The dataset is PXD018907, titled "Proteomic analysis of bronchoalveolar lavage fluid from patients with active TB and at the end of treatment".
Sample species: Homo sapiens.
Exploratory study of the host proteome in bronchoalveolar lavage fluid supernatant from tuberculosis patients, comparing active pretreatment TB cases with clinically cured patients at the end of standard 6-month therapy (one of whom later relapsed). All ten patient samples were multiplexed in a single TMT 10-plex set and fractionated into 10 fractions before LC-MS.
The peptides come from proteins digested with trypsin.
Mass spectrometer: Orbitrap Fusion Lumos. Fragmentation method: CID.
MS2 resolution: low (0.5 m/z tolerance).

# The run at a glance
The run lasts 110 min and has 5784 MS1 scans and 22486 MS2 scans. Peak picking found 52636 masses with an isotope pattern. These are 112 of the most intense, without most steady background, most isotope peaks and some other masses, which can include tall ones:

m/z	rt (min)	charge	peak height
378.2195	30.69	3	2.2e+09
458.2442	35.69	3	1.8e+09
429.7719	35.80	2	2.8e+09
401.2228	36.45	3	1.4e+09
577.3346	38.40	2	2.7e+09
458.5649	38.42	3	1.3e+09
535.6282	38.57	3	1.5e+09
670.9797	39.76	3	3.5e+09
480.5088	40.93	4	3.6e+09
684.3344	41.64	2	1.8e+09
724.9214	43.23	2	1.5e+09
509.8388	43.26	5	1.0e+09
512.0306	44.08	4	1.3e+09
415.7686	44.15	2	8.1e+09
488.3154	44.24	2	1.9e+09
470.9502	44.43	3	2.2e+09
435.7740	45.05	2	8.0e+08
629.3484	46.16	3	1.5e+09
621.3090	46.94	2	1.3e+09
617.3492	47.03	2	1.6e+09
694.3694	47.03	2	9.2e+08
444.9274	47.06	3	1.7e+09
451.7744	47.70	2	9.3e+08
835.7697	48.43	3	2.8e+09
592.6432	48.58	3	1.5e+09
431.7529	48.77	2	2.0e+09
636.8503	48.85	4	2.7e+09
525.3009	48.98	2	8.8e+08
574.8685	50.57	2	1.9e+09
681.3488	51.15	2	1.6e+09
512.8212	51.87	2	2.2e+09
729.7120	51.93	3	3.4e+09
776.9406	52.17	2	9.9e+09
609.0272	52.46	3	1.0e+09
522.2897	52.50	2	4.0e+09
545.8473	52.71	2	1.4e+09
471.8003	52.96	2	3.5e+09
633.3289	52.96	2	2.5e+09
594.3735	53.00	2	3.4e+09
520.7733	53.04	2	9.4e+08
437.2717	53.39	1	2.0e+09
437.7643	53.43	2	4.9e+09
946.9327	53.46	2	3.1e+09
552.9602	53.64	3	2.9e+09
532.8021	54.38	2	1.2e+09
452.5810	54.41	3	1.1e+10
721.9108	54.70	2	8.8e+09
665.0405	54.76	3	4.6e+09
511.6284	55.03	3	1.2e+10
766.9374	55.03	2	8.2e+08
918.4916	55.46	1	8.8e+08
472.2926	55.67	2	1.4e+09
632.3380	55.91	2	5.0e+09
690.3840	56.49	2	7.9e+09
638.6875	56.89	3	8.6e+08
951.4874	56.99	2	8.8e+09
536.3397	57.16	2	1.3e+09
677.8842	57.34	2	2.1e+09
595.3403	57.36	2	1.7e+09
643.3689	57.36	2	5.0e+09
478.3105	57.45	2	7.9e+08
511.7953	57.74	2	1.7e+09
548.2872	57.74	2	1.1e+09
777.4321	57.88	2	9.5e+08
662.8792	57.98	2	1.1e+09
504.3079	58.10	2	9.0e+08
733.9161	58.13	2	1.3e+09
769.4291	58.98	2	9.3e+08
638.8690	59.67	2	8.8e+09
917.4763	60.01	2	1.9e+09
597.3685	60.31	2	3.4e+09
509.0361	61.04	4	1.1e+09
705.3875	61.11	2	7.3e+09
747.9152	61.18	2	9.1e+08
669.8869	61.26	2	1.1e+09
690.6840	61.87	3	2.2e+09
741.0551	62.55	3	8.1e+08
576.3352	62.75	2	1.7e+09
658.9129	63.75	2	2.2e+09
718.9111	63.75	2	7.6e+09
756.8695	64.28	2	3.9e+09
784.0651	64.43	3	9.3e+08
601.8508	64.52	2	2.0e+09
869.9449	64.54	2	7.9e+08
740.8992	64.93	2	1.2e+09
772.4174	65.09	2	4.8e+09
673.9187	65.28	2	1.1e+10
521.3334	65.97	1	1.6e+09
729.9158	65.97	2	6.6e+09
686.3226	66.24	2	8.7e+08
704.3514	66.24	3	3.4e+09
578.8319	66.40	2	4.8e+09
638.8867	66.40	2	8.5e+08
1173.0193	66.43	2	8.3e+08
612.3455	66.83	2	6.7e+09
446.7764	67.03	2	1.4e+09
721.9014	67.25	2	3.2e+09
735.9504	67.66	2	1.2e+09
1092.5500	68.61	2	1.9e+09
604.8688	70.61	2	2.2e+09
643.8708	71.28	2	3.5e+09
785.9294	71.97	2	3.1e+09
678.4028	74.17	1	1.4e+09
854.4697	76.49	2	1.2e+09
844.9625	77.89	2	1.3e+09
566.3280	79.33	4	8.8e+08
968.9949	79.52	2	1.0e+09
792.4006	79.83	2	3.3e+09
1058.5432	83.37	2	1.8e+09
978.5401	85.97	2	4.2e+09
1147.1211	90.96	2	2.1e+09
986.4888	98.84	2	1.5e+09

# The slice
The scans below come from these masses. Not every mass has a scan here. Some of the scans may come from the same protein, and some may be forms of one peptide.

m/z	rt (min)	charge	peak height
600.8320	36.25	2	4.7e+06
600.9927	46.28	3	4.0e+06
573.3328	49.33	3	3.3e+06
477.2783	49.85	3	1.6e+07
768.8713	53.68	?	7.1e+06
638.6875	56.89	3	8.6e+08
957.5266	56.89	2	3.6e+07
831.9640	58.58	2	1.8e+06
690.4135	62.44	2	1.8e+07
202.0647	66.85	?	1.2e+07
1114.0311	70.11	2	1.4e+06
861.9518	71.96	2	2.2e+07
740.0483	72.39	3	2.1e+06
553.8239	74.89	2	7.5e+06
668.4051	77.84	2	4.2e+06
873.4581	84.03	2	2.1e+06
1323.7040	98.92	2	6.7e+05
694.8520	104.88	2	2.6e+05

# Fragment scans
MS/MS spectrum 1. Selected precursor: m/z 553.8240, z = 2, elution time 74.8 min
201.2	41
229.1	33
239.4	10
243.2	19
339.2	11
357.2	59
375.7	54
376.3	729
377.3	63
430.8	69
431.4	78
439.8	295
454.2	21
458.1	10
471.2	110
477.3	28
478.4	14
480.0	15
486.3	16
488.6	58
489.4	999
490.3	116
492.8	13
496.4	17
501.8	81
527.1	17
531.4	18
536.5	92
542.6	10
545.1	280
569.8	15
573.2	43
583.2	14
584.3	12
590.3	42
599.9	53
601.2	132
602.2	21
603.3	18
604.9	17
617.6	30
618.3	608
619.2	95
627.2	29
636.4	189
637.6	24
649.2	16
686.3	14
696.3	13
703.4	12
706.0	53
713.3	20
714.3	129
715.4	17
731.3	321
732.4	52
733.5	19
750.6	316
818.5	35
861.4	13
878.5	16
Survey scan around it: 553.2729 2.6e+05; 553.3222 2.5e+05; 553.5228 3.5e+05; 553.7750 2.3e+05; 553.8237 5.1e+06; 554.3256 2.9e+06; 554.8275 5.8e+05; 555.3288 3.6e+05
Fragment matches: {"376.3": "y1 +K[+229.1629]", "489.4": "y2 +L", "636.4": "y3 +F", "750.6": "y4 +N", "439.8": "y5^2+ +Q", "229.1": "b2 +DL", "357.2": "b3 +Q", "471.2": "b4 +N", "618.3": "b5 +F", "731.3": "b6 +L", "454.2": "b4-NH3", "601.2": "b5-NH3", "714.3": "b6-NH3", "201.2": "a2", "590.3": "a5", "545.1": "precursor-H2O^2+", "377.3": "y1 isotope", "490.3": "y2 isotope", "602.2": "b5-NH3 isotope", "619.2": "b5 isotope", "637.6": "y3 isotope", "715.4": "b6-NH3 isotope", "732.4": "b6 isotope"}
Matches:
- DLQNFLK[+229.1629] - very high
Protein: Protein S100-A9 (S100A9, P06702)

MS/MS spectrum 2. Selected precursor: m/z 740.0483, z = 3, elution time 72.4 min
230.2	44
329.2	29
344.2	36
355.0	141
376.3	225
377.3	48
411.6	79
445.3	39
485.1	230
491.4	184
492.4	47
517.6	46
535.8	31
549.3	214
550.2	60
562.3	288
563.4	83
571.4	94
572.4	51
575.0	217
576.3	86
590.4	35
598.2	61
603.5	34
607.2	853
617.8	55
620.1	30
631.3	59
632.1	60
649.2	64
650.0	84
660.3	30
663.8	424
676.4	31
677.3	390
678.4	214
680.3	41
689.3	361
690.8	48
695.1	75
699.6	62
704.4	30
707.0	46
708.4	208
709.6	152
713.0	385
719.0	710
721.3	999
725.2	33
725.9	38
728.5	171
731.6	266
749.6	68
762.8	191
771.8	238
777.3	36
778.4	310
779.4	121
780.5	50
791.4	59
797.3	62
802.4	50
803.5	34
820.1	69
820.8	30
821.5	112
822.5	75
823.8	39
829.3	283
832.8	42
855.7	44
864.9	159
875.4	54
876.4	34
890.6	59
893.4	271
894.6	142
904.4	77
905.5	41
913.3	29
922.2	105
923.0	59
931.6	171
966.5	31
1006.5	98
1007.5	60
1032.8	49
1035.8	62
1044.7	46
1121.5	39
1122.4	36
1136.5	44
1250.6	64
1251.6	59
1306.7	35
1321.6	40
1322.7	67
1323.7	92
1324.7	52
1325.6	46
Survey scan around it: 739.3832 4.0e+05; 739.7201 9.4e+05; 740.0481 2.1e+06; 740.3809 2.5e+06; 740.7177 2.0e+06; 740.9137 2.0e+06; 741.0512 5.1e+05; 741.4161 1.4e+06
Fragment matches: {"376.3": "y1 +K[+229.1629]", "491.4": "y2 +D", "562.3": "y3 +A", "677.3": "y4 +N[+0.9840]", "778.4": "y5 +T", "893.4": "y6 +D", "1006.5": "y7 +L", "1121.5": "y8 +D", "1250.6": "y9 +E", "329.2": "b1 +[+229.1629]-V", "571.4": "b3 +IE", "708.4": "b4 +H", "355.0": "b4^2+", "821.5": "b5 +I", "485.1": "b6^2+ +M[+15.9949]", "549.3": "b7^2+ +E", "607.2": "b8^2+ +D", "663.8": "b9^2+ +L", "721.3": "b10^2+ +D", "771.8": "b11^2+ +T", "829.3": "b12^2+ +N[+0.9840]", "864.9": "b13^2+ +A", "922.2": "b14^2+ +D", "660.3": "y4-NH3", "875.4": "y6-H2O", "377.3": "y1 isotope", "492.4": "y2 isotope", "563.4": "y3 isotope", "678.4": "y4 isotope", "779.4": "y5 isotope", "822.5": "b5 isotope", "1007.5": "y7 isotope", "1251.6": "y9 isotope"}
Matches:
- [+229.1629]-VIEHIM[+15.9949]EDLDTN[+0.9840]ADK[+229.1629] - very high
Protein: Protein S100-A9 (S100A9, P06702)

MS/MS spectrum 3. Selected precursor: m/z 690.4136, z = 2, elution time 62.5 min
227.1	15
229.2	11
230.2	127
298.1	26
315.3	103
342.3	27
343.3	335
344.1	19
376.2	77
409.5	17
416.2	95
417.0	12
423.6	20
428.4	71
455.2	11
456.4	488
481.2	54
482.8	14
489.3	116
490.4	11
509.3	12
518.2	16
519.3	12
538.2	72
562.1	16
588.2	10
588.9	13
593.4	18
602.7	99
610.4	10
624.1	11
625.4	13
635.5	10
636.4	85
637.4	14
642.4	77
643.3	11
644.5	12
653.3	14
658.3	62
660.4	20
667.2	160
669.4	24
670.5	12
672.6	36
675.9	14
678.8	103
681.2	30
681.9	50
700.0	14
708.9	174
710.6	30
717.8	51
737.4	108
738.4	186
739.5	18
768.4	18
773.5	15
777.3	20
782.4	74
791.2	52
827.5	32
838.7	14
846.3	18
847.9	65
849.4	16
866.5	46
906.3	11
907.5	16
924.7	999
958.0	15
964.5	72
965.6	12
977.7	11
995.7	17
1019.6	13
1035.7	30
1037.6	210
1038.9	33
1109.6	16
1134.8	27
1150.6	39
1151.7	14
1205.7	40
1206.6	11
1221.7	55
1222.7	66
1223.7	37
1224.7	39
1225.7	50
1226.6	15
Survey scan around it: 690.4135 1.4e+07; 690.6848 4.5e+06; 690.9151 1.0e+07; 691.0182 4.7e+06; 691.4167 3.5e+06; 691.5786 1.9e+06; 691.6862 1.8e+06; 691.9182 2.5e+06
Fragment matches: {"416.2": "y4", "642.4": "y6 +PE", "827.5": "y8 +GQ", "924.7": "y9 +P", "1037.6": "y10 +L", "343.3": "b1 +[+229.1629]-L", "456.4": "b2 +L", "738.4": "b5 +PGQ", "964.5": "b7 +PE", "1035.7": "b8 +A", "1134.8": "b9 +V", "1205.7": "b10 +A", "315.3": "a1", "428.4": "a2", "417.0": "y4 isotope", "643.3": "y6 isotope", "739.5": "b5 isotope", "965.6": "b7 isotope", "1206.6": "b10 isotope"}
Matches:
- [+229.1629]-LLPGQPEAVAR - very high
Protein: Glutathione synthetase (GSS, P48637)

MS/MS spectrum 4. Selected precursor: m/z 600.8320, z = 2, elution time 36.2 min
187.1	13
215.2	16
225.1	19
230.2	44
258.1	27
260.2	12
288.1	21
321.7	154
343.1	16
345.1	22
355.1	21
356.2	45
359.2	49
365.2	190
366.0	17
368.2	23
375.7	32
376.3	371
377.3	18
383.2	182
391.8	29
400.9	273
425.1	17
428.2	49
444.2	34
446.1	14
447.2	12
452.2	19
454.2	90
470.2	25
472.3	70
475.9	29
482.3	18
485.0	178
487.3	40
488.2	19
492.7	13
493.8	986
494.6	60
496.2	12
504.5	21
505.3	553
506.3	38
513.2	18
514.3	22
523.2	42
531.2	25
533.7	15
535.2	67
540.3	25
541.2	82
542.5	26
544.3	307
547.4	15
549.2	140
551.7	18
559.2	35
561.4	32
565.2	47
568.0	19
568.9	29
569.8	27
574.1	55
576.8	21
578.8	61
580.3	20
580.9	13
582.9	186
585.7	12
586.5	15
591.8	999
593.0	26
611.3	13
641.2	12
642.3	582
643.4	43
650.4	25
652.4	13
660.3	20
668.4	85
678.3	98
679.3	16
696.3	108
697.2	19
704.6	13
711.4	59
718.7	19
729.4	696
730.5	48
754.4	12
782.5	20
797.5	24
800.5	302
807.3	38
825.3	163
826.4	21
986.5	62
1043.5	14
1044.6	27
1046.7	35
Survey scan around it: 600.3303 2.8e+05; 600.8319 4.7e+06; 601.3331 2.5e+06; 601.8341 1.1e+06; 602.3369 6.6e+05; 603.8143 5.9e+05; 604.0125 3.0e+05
Fragment matches: {"376.3": "y1 +K[+229.1629]", "505.3": "y2 +E", "642.3": "y3 +H", "729.4": "y4 +S", "365.2": "y4^2+", "800.5": "y5 +A", "400.9": "y5^2+", "986.5": "y6 +W", "493.8": "y6^2+", "544.3": "y7^2+ +T", "472.3": "b4", "559.2": "b5 +S", "696.3": "b6 +H", "825.3": "b7 +E", "359.2": "y1-NH3", "487.3": "y2-H2O", "711.4": "y4-H2O", "485.0": "y6-H2O^2+", "383.2": "b3-H2O", "454.2": "b4-H2O", "541.2": "b5-H2O", "678.3": "b6-H2O", "807.3": "b7-H2O", "668.4": "a6", "591.8": "precursor-H2O^2+", "377.3": "y1 isotope", "506.3": "y2 isotope", "643.4": "y3 isotope", "679.3": "b6-H2O isotope", "697.2": "b6 isotope", "730.5": "y4 isotope", "826.4": "b7 isotope"}
Matches:
- LTWASHEK[+229.1629] - very high
Protein: Protein S100-A9 (S100A9, P06702)

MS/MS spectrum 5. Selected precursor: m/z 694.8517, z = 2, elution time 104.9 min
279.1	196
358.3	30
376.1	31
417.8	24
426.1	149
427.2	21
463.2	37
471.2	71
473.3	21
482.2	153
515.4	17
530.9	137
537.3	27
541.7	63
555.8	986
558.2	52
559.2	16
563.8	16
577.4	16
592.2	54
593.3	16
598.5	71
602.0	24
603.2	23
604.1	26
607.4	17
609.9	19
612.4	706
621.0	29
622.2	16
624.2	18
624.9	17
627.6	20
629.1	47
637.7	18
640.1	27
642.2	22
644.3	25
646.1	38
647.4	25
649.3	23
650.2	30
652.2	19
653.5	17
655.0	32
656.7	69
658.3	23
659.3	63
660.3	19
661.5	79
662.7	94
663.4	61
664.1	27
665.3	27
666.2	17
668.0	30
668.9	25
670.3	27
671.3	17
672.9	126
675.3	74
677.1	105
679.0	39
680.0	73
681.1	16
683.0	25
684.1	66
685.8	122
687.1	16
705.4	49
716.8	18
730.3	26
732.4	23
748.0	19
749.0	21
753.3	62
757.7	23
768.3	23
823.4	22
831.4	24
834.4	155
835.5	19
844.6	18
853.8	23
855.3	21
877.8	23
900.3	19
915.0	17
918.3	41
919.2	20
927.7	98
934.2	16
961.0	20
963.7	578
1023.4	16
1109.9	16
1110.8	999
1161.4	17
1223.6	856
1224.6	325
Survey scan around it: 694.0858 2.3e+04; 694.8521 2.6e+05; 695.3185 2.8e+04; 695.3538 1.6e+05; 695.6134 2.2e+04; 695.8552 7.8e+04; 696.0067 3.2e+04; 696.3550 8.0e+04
Fragment matches: {"279.1": "y2 +IM[+15.9949]", "426.1": "y3 +F", "831.4": "y6 +FEE", "918.3": "y7 +S", "358.3": "b1 +[+229.1629]-Q", "471.2": "b2 +L", "558.2": "b3 +S", "705.4": "b4 +F", "834.4": "b5 +E", "1223.6": "b8 +EFI", "685.8": "precursor-H2O^2+", "427.2": "y3 isotope", "559.2": "b3 isotope", "835.5": "b5 isotope", "919.2": "y7 isotope", "1224.6": "b8 isotope"}
Matches:
- [+229.1629]-QLSFEEFIM[+15.9949] - very high
Protein: Protein S100-A9 (S100A9, P06702)

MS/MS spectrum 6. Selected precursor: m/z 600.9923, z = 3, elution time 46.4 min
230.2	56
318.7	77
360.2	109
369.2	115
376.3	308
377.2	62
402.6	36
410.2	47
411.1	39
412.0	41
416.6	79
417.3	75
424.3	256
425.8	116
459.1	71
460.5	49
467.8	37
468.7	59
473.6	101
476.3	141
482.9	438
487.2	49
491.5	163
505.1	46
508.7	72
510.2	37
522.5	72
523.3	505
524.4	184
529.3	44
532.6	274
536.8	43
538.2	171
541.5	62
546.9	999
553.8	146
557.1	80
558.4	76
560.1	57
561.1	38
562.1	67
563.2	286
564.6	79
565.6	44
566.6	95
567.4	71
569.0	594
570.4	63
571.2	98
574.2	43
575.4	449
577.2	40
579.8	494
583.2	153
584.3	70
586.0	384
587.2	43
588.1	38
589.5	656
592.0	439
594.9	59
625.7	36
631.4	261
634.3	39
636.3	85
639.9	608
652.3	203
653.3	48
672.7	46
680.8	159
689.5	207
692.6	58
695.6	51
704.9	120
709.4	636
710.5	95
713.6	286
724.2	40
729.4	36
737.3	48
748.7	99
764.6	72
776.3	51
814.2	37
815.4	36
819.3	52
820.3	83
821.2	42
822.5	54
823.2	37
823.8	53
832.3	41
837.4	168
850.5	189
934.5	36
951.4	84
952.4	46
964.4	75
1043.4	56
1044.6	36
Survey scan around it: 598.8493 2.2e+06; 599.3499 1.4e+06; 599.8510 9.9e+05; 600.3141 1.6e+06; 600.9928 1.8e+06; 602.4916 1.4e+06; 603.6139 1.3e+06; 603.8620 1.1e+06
Fragment matches: {"376.3": "y1 +K[+229.1629]", "523.3": "y2 +F", "652.3": "y3 +E", "709.4": "y4 +G", "837.4": "y5 +Q", "951.4": "y6 +N", "476.3": "y6^2+", "532.6": "y7^2+ +L", "583.2": "y8^2+ +T", "689.5": "y10^2+ +PD", "424.3": "b2 +[+229.1629]-GH", "636.3": "b4 +PD", "737.3": "b5 +T", "369.2": "b5^2+", "850.5": "b6 +L", "425.8": "b6^2+", "482.9": "b7^2+ +N", "546.9": "b8^2+ +Q", "575.4": "b9^2+ +G", "639.9": "b10^2+ +E", "713.6": "b11^2+ +F", "377.2": "y1 isotope", "524.4": "y2 isotope", "653.3": "y3 isotope", "710.5": "y4 isotope", "952.4": "y6 isotope"}
Matches:
- [+229.1629]-GHPDTLNQGEFK[+229.1629] - very high
Protein: Protein S100-A9 (S100A9, P06702)

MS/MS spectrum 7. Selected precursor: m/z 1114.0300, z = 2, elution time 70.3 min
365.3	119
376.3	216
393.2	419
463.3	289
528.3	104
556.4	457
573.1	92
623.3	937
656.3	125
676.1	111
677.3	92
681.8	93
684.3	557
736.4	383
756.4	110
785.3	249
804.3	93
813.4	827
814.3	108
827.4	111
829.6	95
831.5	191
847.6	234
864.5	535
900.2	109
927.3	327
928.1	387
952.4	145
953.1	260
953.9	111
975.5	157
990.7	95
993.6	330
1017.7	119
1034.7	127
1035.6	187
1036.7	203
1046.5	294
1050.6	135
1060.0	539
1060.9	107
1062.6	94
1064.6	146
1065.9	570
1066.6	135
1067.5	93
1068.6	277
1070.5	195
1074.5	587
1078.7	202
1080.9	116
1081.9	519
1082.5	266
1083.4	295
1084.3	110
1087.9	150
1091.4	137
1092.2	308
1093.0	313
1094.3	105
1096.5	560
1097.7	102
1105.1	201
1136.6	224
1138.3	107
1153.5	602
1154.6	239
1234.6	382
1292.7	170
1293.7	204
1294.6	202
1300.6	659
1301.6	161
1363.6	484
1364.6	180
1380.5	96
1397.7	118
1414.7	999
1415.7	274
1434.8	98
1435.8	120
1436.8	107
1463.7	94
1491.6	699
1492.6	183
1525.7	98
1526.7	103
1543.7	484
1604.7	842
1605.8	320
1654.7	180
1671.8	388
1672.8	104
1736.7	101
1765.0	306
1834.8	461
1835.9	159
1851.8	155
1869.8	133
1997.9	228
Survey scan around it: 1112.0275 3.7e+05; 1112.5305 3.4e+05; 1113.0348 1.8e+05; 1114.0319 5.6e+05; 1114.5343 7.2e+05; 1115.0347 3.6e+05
Fragment matches: {"376.3": "y1 +K[+229.1629]", "463.3": "y2 +S", "623.3": "y3 +C[+57.0215]", "736.4": "y4 +I", "864.5": "y5 +Q", "993.6": "y6 +E", "1153.5": "y7 +C[+57.0215]", "1300.6": "y8 +F", "1414.7": "y9 +N", "1543.7": "y10 +E", "1671.8": "y11 +Q", "1834.8": "y12 +Y", "393.2": "b1 +[+229.1629]-Y", "556.4": "b2 +Y", "684.3": "b3 +Q", "813.4": "b4 +E", "1074.5": "b6 +NF", "1234.6": "b7 +C[+57.0215]", "1363.6": "b8 +E", "1491.6": "b9 +Q", "1604.7": "b10 +I", "1851.8": "b12 +C[+57.0215]S", "975.5": "y6-H2O", "1525.7": "y10-H2O", "1526.7": "y10-NH3", "1654.7": "y11-NH3", "365.3": "a1", "528.3": "a2", "656.3": "a3", "785.3": "a4", "1046.5": "a6", "1463.7": "a9", "1105.1": "precursor-H2O^2+", "814.3": "b4 isotope", "1154.6": "y7 isotope", "1301.6": "y8 isotope", "1364.6": "b8 isotope", "1415.7": "y9 isotope", "1492.6": "b9 isotope", "1605.8": "b10 isotope", "1672.8": "y11 isotope", "1835.9": "y12 isotope"}
Matches:
- [+229.1629]-YYQENFC[+57.0215]EQIC[+57.0215]SK[+229.1629] - very high
Protein: Complement component C6 (C6, P13671)

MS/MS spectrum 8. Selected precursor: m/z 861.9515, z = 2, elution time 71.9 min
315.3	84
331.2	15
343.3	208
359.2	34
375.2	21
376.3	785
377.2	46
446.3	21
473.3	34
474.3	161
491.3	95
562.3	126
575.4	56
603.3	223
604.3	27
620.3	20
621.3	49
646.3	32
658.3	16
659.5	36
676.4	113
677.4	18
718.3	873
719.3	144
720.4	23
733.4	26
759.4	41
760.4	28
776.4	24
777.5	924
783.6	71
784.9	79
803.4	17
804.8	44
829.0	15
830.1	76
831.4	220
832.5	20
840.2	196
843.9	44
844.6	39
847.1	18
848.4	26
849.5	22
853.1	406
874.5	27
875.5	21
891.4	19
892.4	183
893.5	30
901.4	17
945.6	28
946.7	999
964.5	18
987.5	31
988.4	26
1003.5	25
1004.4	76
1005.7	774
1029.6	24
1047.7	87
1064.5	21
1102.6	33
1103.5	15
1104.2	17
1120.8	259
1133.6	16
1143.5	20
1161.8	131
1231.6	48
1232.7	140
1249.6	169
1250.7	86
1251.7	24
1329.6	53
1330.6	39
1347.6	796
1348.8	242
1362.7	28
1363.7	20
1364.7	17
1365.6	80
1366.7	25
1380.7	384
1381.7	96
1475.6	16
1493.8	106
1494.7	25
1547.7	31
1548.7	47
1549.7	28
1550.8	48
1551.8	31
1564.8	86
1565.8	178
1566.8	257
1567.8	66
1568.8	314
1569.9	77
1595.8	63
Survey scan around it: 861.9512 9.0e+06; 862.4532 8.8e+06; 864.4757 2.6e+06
Relative to scan 2, the neutral mass is about 495.23 Da lighter. Recurring here: that scan's y1, y2 and y3.
Fragment matches: {"376.3": "y1 +K[+229.1629]", "491.3": "y2 +D", "562.3": "y3 +A", "676.4": "y4 +N", "777.5": "y5 +T", "892.4": "y6 +D", "1005.7": "y7 +L", "1249.6": "y9 +ED", "1380.7": "y10 +M", "343.3": "b1 +[+229.1629]-I", "474.3": "b2 +M", "603.3": "b3 +E", "718.3": "b4 +D", "831.4": "b5 +L", "946.7": "b6 +D", "1047.7": "b7 +T", "1161.8": "b8 +N", "1232.7": "b9 +A", "1347.6": "b10 +D", "359.2": "y1-NH3", "473.3": "y2-H2O", "759.4": "y5-H2O", "874.5": "y6-H2O", "987.5": "y7-H2O", "1102.6": "y8-H2O", "1231.6": "y9-H2O", "1362.7": "y10-H2O", "1029.6": "b7-H2O", "1143.5": "b8-H2O", "1329.6": "b10-H2O", "315.3": "a1", "446.3": "a2", "575.4": "a3", "853.1": "precursor-H2O^2+", "377.2": "y1 isotope", "604.3": "b3 isotope", "677.4": "y4 isotope", "719.3": "b4 isotope", "832.5": "b5 isotope", "893.5": "y6 isotope", "1250.7": "y9 isotope", "1348.8": "b10 isotope", "1381.7": "y10 isotope"}
Matches:
- [+229.1629]-IMEDLDTNADK[+229.1629] - very high
Protein: Protein S100-A9 (S100A9, P06702)

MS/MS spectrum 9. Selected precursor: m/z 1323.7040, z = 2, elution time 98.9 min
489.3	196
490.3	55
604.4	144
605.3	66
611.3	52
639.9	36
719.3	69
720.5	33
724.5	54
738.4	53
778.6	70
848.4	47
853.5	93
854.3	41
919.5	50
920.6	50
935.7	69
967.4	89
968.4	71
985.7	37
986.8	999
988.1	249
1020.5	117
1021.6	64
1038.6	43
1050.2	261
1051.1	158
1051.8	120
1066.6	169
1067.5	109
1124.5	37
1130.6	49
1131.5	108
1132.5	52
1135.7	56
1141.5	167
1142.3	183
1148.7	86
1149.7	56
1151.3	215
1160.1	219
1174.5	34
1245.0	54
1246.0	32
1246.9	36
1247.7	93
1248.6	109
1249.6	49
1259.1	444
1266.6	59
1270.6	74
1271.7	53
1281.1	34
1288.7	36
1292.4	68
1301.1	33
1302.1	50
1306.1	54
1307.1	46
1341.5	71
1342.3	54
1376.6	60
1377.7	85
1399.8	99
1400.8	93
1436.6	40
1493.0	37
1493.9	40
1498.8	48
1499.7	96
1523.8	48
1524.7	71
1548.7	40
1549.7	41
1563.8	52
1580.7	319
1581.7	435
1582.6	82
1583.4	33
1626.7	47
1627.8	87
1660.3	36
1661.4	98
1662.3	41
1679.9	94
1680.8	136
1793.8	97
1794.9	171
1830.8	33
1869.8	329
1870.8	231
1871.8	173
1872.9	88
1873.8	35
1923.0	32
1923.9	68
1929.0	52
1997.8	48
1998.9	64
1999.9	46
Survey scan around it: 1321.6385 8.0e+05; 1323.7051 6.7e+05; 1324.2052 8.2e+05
Fragment matches: {"489.3": "y2 +LK[+229.1629]", "604.4": "y3 +D", "719.3": "y4 +D", "848.4": "y5 +E", "919.5": "y6 +A", "1020.5": "y7 +T", "1148.7": "y8 +Q", "1247.7": "y9 +V", "1376.6": "y10 +E", "1523.8": "y11 +F", "1580.7": "y12 +G", "1679.9": "y13 +V", "1793.8": "y14 +N", "1923.0": "y15 +E", "1160.1": "y19^2+", "611.3": "b4", "724.5": "b5 +L", "853.5": "b6 +E", "1066.6": "b8 +NV", "1270.6": "b10 +GF", "1399.8": "b11 +E", "1498.8": "b12 +V", "1626.7": "b13 +Q", "1130.6": "y8-H2O", "1563.8": "y12-NH3", "1038.6": "a8", "490.3": "y2 isotope", "605.3": "y3 isotope", "720.5": "y4 isotope", "854.3": "b6 isotope", "1021.6": "y7 isotope", "1067.5": "b8 isotope", "1149.7": "y8 isotope", "1271.7": "b10 isotope", "1400.8": "b11 isotope"}
Matches:
- [+229.1629]-VPANLENVGFEVQTAEDDLK[+229.1629] - very high
Protein: Complement component C6 (C6, P13671)

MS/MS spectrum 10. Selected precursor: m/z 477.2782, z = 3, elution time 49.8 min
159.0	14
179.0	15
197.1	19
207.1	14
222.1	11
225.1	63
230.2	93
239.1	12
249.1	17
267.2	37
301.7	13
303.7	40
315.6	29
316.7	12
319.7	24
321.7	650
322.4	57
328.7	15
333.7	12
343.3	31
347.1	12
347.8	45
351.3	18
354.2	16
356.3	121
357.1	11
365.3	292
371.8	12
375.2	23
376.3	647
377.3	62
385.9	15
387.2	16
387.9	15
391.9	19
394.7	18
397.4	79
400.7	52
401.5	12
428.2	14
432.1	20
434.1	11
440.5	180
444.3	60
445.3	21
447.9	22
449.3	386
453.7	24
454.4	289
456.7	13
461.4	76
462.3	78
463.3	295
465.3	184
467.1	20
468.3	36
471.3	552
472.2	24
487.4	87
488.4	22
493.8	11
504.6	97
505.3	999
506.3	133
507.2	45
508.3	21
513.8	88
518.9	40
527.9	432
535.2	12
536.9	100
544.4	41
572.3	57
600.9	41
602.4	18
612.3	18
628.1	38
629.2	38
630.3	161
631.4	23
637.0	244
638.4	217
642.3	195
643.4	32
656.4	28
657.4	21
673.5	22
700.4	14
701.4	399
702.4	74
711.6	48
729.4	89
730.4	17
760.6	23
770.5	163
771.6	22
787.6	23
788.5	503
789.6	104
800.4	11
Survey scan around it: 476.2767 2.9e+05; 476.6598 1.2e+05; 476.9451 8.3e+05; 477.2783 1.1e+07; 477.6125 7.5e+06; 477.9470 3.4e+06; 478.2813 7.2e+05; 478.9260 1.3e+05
Compared with scan 4, the neutral mass is about 229.16 Da heavier. Recurring here: that scan's y1, y2, y3, y4, y4^2+, y5^2+ and y7^2+. Moved by the same mass: that scan's b4 to 701.4, b5 to 788.5.
Fragment matches: {"376.3": "y1 +K[+229.1629]", "505.3": "y2 +E", "642.3": "y3 +H", "321.7": "y3^2+", "729.4": "y4 +S", "365.3": "y4^2+", "400.7": "y5^2+ +A", "544.4": "y7^2+ +TW", "343.3": "b1 +[+229.1629]-L", "444.3": "b2 +T", "630.3": "b3 +W", "701.4": "b4 +A", "788.5": "b5 +S", "463.3": "b6^2+ +H", "527.9": "b7^2+ +E", "487.4": "y2-H2O", "356.3": "y4-H2O^2+", "770.5": "b5-H2O", "454.4": "b6-H2O^2+", "471.3": "precursor-H2O^3+", "377.3": "y1 isotope", "445.3": "b2 isotope", "506.3": "y2 isotope", "631.4": "b3 isotope", "643.4": "y3 isotope", "702.4": "b4 isotope", "730.4": "y4 isotope", "771.6": "b5-H2O isotope", "789.6": "b5 isotope"}
Matches:
- [+229.1629]-LTWASHEK[+229.1629] - very high
Protein: Protein S100-A9 (S100A9, P06702)

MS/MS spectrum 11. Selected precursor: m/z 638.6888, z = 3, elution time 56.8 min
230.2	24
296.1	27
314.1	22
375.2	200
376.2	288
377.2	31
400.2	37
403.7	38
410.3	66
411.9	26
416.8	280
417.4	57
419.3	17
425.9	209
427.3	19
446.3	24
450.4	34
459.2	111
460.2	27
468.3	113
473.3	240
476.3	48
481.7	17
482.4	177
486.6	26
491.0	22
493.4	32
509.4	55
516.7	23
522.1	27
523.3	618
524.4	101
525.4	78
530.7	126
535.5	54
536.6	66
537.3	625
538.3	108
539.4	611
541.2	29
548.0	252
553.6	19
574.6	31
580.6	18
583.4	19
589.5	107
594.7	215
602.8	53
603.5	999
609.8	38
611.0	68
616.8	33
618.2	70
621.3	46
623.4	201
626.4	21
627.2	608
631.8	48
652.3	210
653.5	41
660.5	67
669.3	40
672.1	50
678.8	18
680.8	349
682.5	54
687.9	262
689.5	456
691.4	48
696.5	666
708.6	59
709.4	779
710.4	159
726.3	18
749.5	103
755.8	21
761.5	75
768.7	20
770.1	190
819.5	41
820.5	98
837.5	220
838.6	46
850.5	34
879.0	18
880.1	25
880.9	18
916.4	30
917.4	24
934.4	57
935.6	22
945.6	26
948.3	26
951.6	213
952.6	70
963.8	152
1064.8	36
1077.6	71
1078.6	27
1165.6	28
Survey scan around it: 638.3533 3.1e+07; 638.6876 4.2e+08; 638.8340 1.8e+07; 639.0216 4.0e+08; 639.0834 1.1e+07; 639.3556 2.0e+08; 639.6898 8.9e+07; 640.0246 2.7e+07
Against scan 6, this peptide measures about 113.09 Da heavier. The peaks in common include scan 6's y1, y2, y3, y4, y5, y6, y6^2+ and y10^2+. Moved by the same mass, divided by the ion's charge: that scan's b2 to 537.3 (b3 here), b5 to 850.5 (b6 here), b5^2+ to 425.9 (b6^2+ here), b6^2+ to 482.4 (b7^2+ here), b7^2+ to 539.4 (b8^2+ here).
Fragment matches: {"376.2": "y1 +K[+229.1629]", "523.3": "y2 +F", "652.3": "y3 +E", "709.4": "y4 +G", "837.5": "y5 +Q", "951.6": "y6 +N", "476.3": "y6^2+", "1165.6": "y8 +TL", "689.5": "y10^2+ +PD", "400.2": "b2 +[+229.1629]-LG", "537.3": "b3 +H", "375.2": "b5^2+ +PD", "850.5": "b6 +T", "425.9": "b6^2+", "482.4": "b7^2+ +L", "1077.6": "b8 +N", "539.4": "b8^2+", "603.5": "b9^2+ +Q", "696.5": "b11^2+ +GE", "770.1": "b12^2+ +F", "691.4": "y4-H2O", "819.5": "y5-H2O", "820.5": "y5-NH3", "416.8": "b6-H2O^2+", "473.3": "b7-H2O^2+", "509.4": "a3", "749.5": "b5 or y11-NH3^2+", "377.2": "y1 isotope", "524.4": "y2 isotope", "538.3": "b3 isotope", "653.5": "y3 isotope", "710.4": "y4 isotope", "838.6": "y5 isotope", "952.6": "y6 isotope", "1078.6": "b8 isotope"}
Matches:
- [+229.1629]-LGHPDTLNQGEFK[+229.1629] - very high
Protein: Protein S100-A9 (S100A9, P06702)

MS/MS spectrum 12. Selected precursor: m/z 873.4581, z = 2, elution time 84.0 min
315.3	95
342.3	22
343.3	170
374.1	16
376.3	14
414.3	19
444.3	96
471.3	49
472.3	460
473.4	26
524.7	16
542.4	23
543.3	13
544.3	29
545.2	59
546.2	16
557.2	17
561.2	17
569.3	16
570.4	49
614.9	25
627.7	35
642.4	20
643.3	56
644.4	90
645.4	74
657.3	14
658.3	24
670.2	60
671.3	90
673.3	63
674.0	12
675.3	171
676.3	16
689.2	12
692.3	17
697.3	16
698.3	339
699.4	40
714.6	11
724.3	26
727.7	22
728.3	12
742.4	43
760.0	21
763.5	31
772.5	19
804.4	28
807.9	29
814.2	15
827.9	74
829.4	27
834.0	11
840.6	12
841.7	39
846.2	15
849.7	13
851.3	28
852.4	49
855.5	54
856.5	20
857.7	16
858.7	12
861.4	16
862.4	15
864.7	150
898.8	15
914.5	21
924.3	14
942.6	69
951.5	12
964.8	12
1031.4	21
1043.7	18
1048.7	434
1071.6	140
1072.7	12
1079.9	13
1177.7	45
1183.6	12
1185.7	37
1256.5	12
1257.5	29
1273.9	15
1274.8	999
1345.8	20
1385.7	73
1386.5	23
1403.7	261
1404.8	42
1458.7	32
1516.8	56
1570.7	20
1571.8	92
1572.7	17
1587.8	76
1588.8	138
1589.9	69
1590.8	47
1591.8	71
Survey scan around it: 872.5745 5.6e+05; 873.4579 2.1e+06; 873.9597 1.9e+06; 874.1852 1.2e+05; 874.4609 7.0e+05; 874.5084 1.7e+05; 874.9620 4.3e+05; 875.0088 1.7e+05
Fragment matches: {"675.3": "y5", "804.4": "y6 +E", "1048.7": "y8 +PF", "1177.7": "y9 +E", "1274.8": "y10 +P", "1403.7": "y11 +E", "343.3": "b1 +[+229.1629]-I", "472.3": "b2 +E", "698.3": "b4 +PE", "942.6": "b6 +PF", "1071.6": "b7 +E", "1185.7": "b8 +N", "1458.7": "b10 +C[+57.0215]L", "1571.8": "b11 +L", "544.3": "y4-NH3", "658.3": "y5-NH3", "1257.5": "y10-NH3", "1385.7": "y11-H2O", "315.3": "a1", "444.3": "a2", "914.5": "a6", "864.7": "precursor-H2O^2+", "473.4": "b2 isotope", "676.3": "y5 isotope", "699.4": "b4 isotope", "1072.7": "b7 isotope", "1386.5": "y11-H2O isotope", "1404.8": "y11 isotope", "1572.7": "b11 isotope"}
Matches:
- [+229.1629]-IEPEPFENC[+57.0215]LLR - very high
Protein: Glutathione synthetase (GSS, P48637)

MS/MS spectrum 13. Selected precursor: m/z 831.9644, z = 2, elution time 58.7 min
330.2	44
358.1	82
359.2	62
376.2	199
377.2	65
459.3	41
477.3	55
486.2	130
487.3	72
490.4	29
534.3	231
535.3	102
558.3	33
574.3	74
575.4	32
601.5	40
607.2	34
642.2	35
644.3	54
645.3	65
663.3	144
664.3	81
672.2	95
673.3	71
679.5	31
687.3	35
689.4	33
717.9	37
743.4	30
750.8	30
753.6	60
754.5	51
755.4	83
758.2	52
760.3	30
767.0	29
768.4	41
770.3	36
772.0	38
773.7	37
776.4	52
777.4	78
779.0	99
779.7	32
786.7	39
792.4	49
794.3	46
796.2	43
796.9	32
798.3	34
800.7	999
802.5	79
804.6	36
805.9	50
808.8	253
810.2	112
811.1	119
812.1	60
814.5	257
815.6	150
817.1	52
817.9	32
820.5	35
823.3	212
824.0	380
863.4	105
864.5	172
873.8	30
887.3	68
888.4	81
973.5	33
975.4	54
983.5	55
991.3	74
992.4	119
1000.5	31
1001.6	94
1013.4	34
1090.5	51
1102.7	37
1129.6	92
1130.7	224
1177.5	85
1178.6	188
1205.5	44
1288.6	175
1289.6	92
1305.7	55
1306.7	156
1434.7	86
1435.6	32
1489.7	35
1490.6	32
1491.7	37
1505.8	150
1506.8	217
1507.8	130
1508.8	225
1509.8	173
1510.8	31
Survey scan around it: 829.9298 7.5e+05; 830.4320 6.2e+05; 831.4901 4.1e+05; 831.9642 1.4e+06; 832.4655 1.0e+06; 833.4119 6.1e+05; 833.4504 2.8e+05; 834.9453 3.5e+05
Fragment matches: {"376.2": "y1 +K[+229.1629]", "477.3": "y2 +T", "534.3": "y3 +G", "663.3": "y4 +E", "776.4": "y5 +I", "863.4": "y6 +S", "1177.5": "y8 +WQ", "1305.7": "y9 +Q", "358.1": "b1 +[+229.1629]-Q", "486.2": "b2 +Q", "1000.5": "b6", "1129.6": "b7 +E", "459.3": "y2-H2O", "645.3": "y4-H2O", "973.5": "y7-H2O", "1288.6": "y9-NH3", "983.5": "b6-NH3", "330.2": "a1", "644.3": "a3", "377.2": "y1 isotope", "535.3": "y3 isotope", "664.3": "y4 isotope", "1289.6": "y9-NH3 isotope"}
Matches:
- [+229.1629]-QQWQSIEGTK[+229.1629] - very high
Protein: Paired immunoglobulin-like type 2 receptor alpha (PILRA, Q9UKJ1)

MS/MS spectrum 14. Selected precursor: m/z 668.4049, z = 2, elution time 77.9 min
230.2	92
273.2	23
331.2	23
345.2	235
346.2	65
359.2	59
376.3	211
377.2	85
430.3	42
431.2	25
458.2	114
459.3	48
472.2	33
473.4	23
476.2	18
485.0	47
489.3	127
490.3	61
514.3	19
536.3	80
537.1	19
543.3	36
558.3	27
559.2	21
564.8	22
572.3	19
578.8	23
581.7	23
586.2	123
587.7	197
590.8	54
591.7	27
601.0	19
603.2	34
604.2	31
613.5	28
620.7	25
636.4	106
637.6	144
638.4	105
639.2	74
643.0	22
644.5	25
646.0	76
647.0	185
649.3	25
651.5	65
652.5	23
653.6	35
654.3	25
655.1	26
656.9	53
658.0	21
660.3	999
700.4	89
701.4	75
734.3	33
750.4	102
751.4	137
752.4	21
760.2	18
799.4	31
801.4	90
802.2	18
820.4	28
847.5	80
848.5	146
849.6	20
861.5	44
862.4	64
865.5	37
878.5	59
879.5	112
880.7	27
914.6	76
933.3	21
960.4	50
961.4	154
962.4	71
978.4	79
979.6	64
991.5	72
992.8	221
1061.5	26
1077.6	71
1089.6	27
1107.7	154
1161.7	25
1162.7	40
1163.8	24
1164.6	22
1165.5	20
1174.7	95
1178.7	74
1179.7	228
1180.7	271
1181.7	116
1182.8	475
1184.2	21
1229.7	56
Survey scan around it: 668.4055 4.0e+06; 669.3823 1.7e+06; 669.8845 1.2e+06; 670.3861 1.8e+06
Compared with scan 1, the neutral mass is about 229.16 Da heavier. Recurring here: scan 1's y1, y2, y3 and y4. Moved by the same mass: that scan's b2 to 458.2, b3 to 586.2, b4 to 700.4, b5 to 847.5.
Fragment matches: {"376.3": "y1 +K[+229.1629]", "489.3": "y2 +L", "636.4": "y3 +F", "750.4": "y4 +N", "878.5": "y5 +Q", "991.5": "y6 +L", "345.2": "b1 +[+229.1629]-D", "458.2": "b2 +L", "586.2": "b3 +Q", "700.4": "b4 +N", "847.5": "b5 +F", "359.2": "y1-NH3", "861.5": "y5-NH3", "430.3": "a2", "558.3": "a3", "660.3": "precursor-NH3^2+", "459.3": "b2 isotope"}
Matches:
- [+229.1629]-DLQNFLK[+229.1629] - very high
Protein: Protein S100-A9 (S100A9, P06702)

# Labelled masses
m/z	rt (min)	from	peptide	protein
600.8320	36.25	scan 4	LTWASHEK[+229.1629]	S100A9
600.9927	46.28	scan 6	[+229.1629]-GHPDTLNQGEFK[+229.1629]	S100A9
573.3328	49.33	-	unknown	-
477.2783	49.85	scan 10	[+229.1629]-LTWASHEK[+229.1629]	S100A9
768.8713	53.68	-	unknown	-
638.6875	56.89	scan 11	[+229.1629]-LGHPDTLNQGEFK[+229.1629]	S100A9
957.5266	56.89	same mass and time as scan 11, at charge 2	[+229.1629]-LGHPDTLNQGEFK[+229.1629]	S100A9
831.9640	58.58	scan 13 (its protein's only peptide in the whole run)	[+229.1629]-QQWQSIEGTK[+229.1629]	PILRA (rests on one peptide)
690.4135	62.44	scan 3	[+229.1629]-LLPGQPEAVAR	GSS
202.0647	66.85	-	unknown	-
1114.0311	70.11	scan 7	[+229.1629]-YYQENFC[+57.0215]EQIC[+57.0215]SK[+229.1629]	C6
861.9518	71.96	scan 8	[+229.1629]-IMEDLDTNADK[+229.1629]	S100A9
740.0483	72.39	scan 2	[+229.1629]-VIEHIM[+15.9949]EDLDTN[+0.9840]ADK[+229.1629]	S100A9
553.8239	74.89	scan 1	DLQNFLK[+229.1629]	S100A9
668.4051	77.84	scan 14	[+229.1629]-DLQNFLK[+229.1629]	S100A9
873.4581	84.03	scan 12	[+229.1629]-IEPEPFENC[+57.0215]LLR	GSS
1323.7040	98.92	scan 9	[+229.1629]-VPANLENVGFEVQTAEDDLK[+229.1629]	C6
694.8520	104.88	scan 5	[+229.1629]-QLSFEEFIM[+15.9949]	S100A9

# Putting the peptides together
- Scans 1, 2, 4, 5, 6, 8, 10, 11 and 14: 7 peptides of Protein S100-A9 (S100A9, P06702). These scans cover residues 26-38, 44-50, 58-81 and 86-93 of its 114 residues.
- Scans 3 and 12: 2 peptides of Glutathione synthetase (GSS, P48637). These scans cover residues 320-330 and 401-412 of its 474 residues.
- Scans 7 and 9: 2 peptides of Complement component C6 (C6, P13671). These scans cover residues 55-67 and 232-251 of its 934 residues.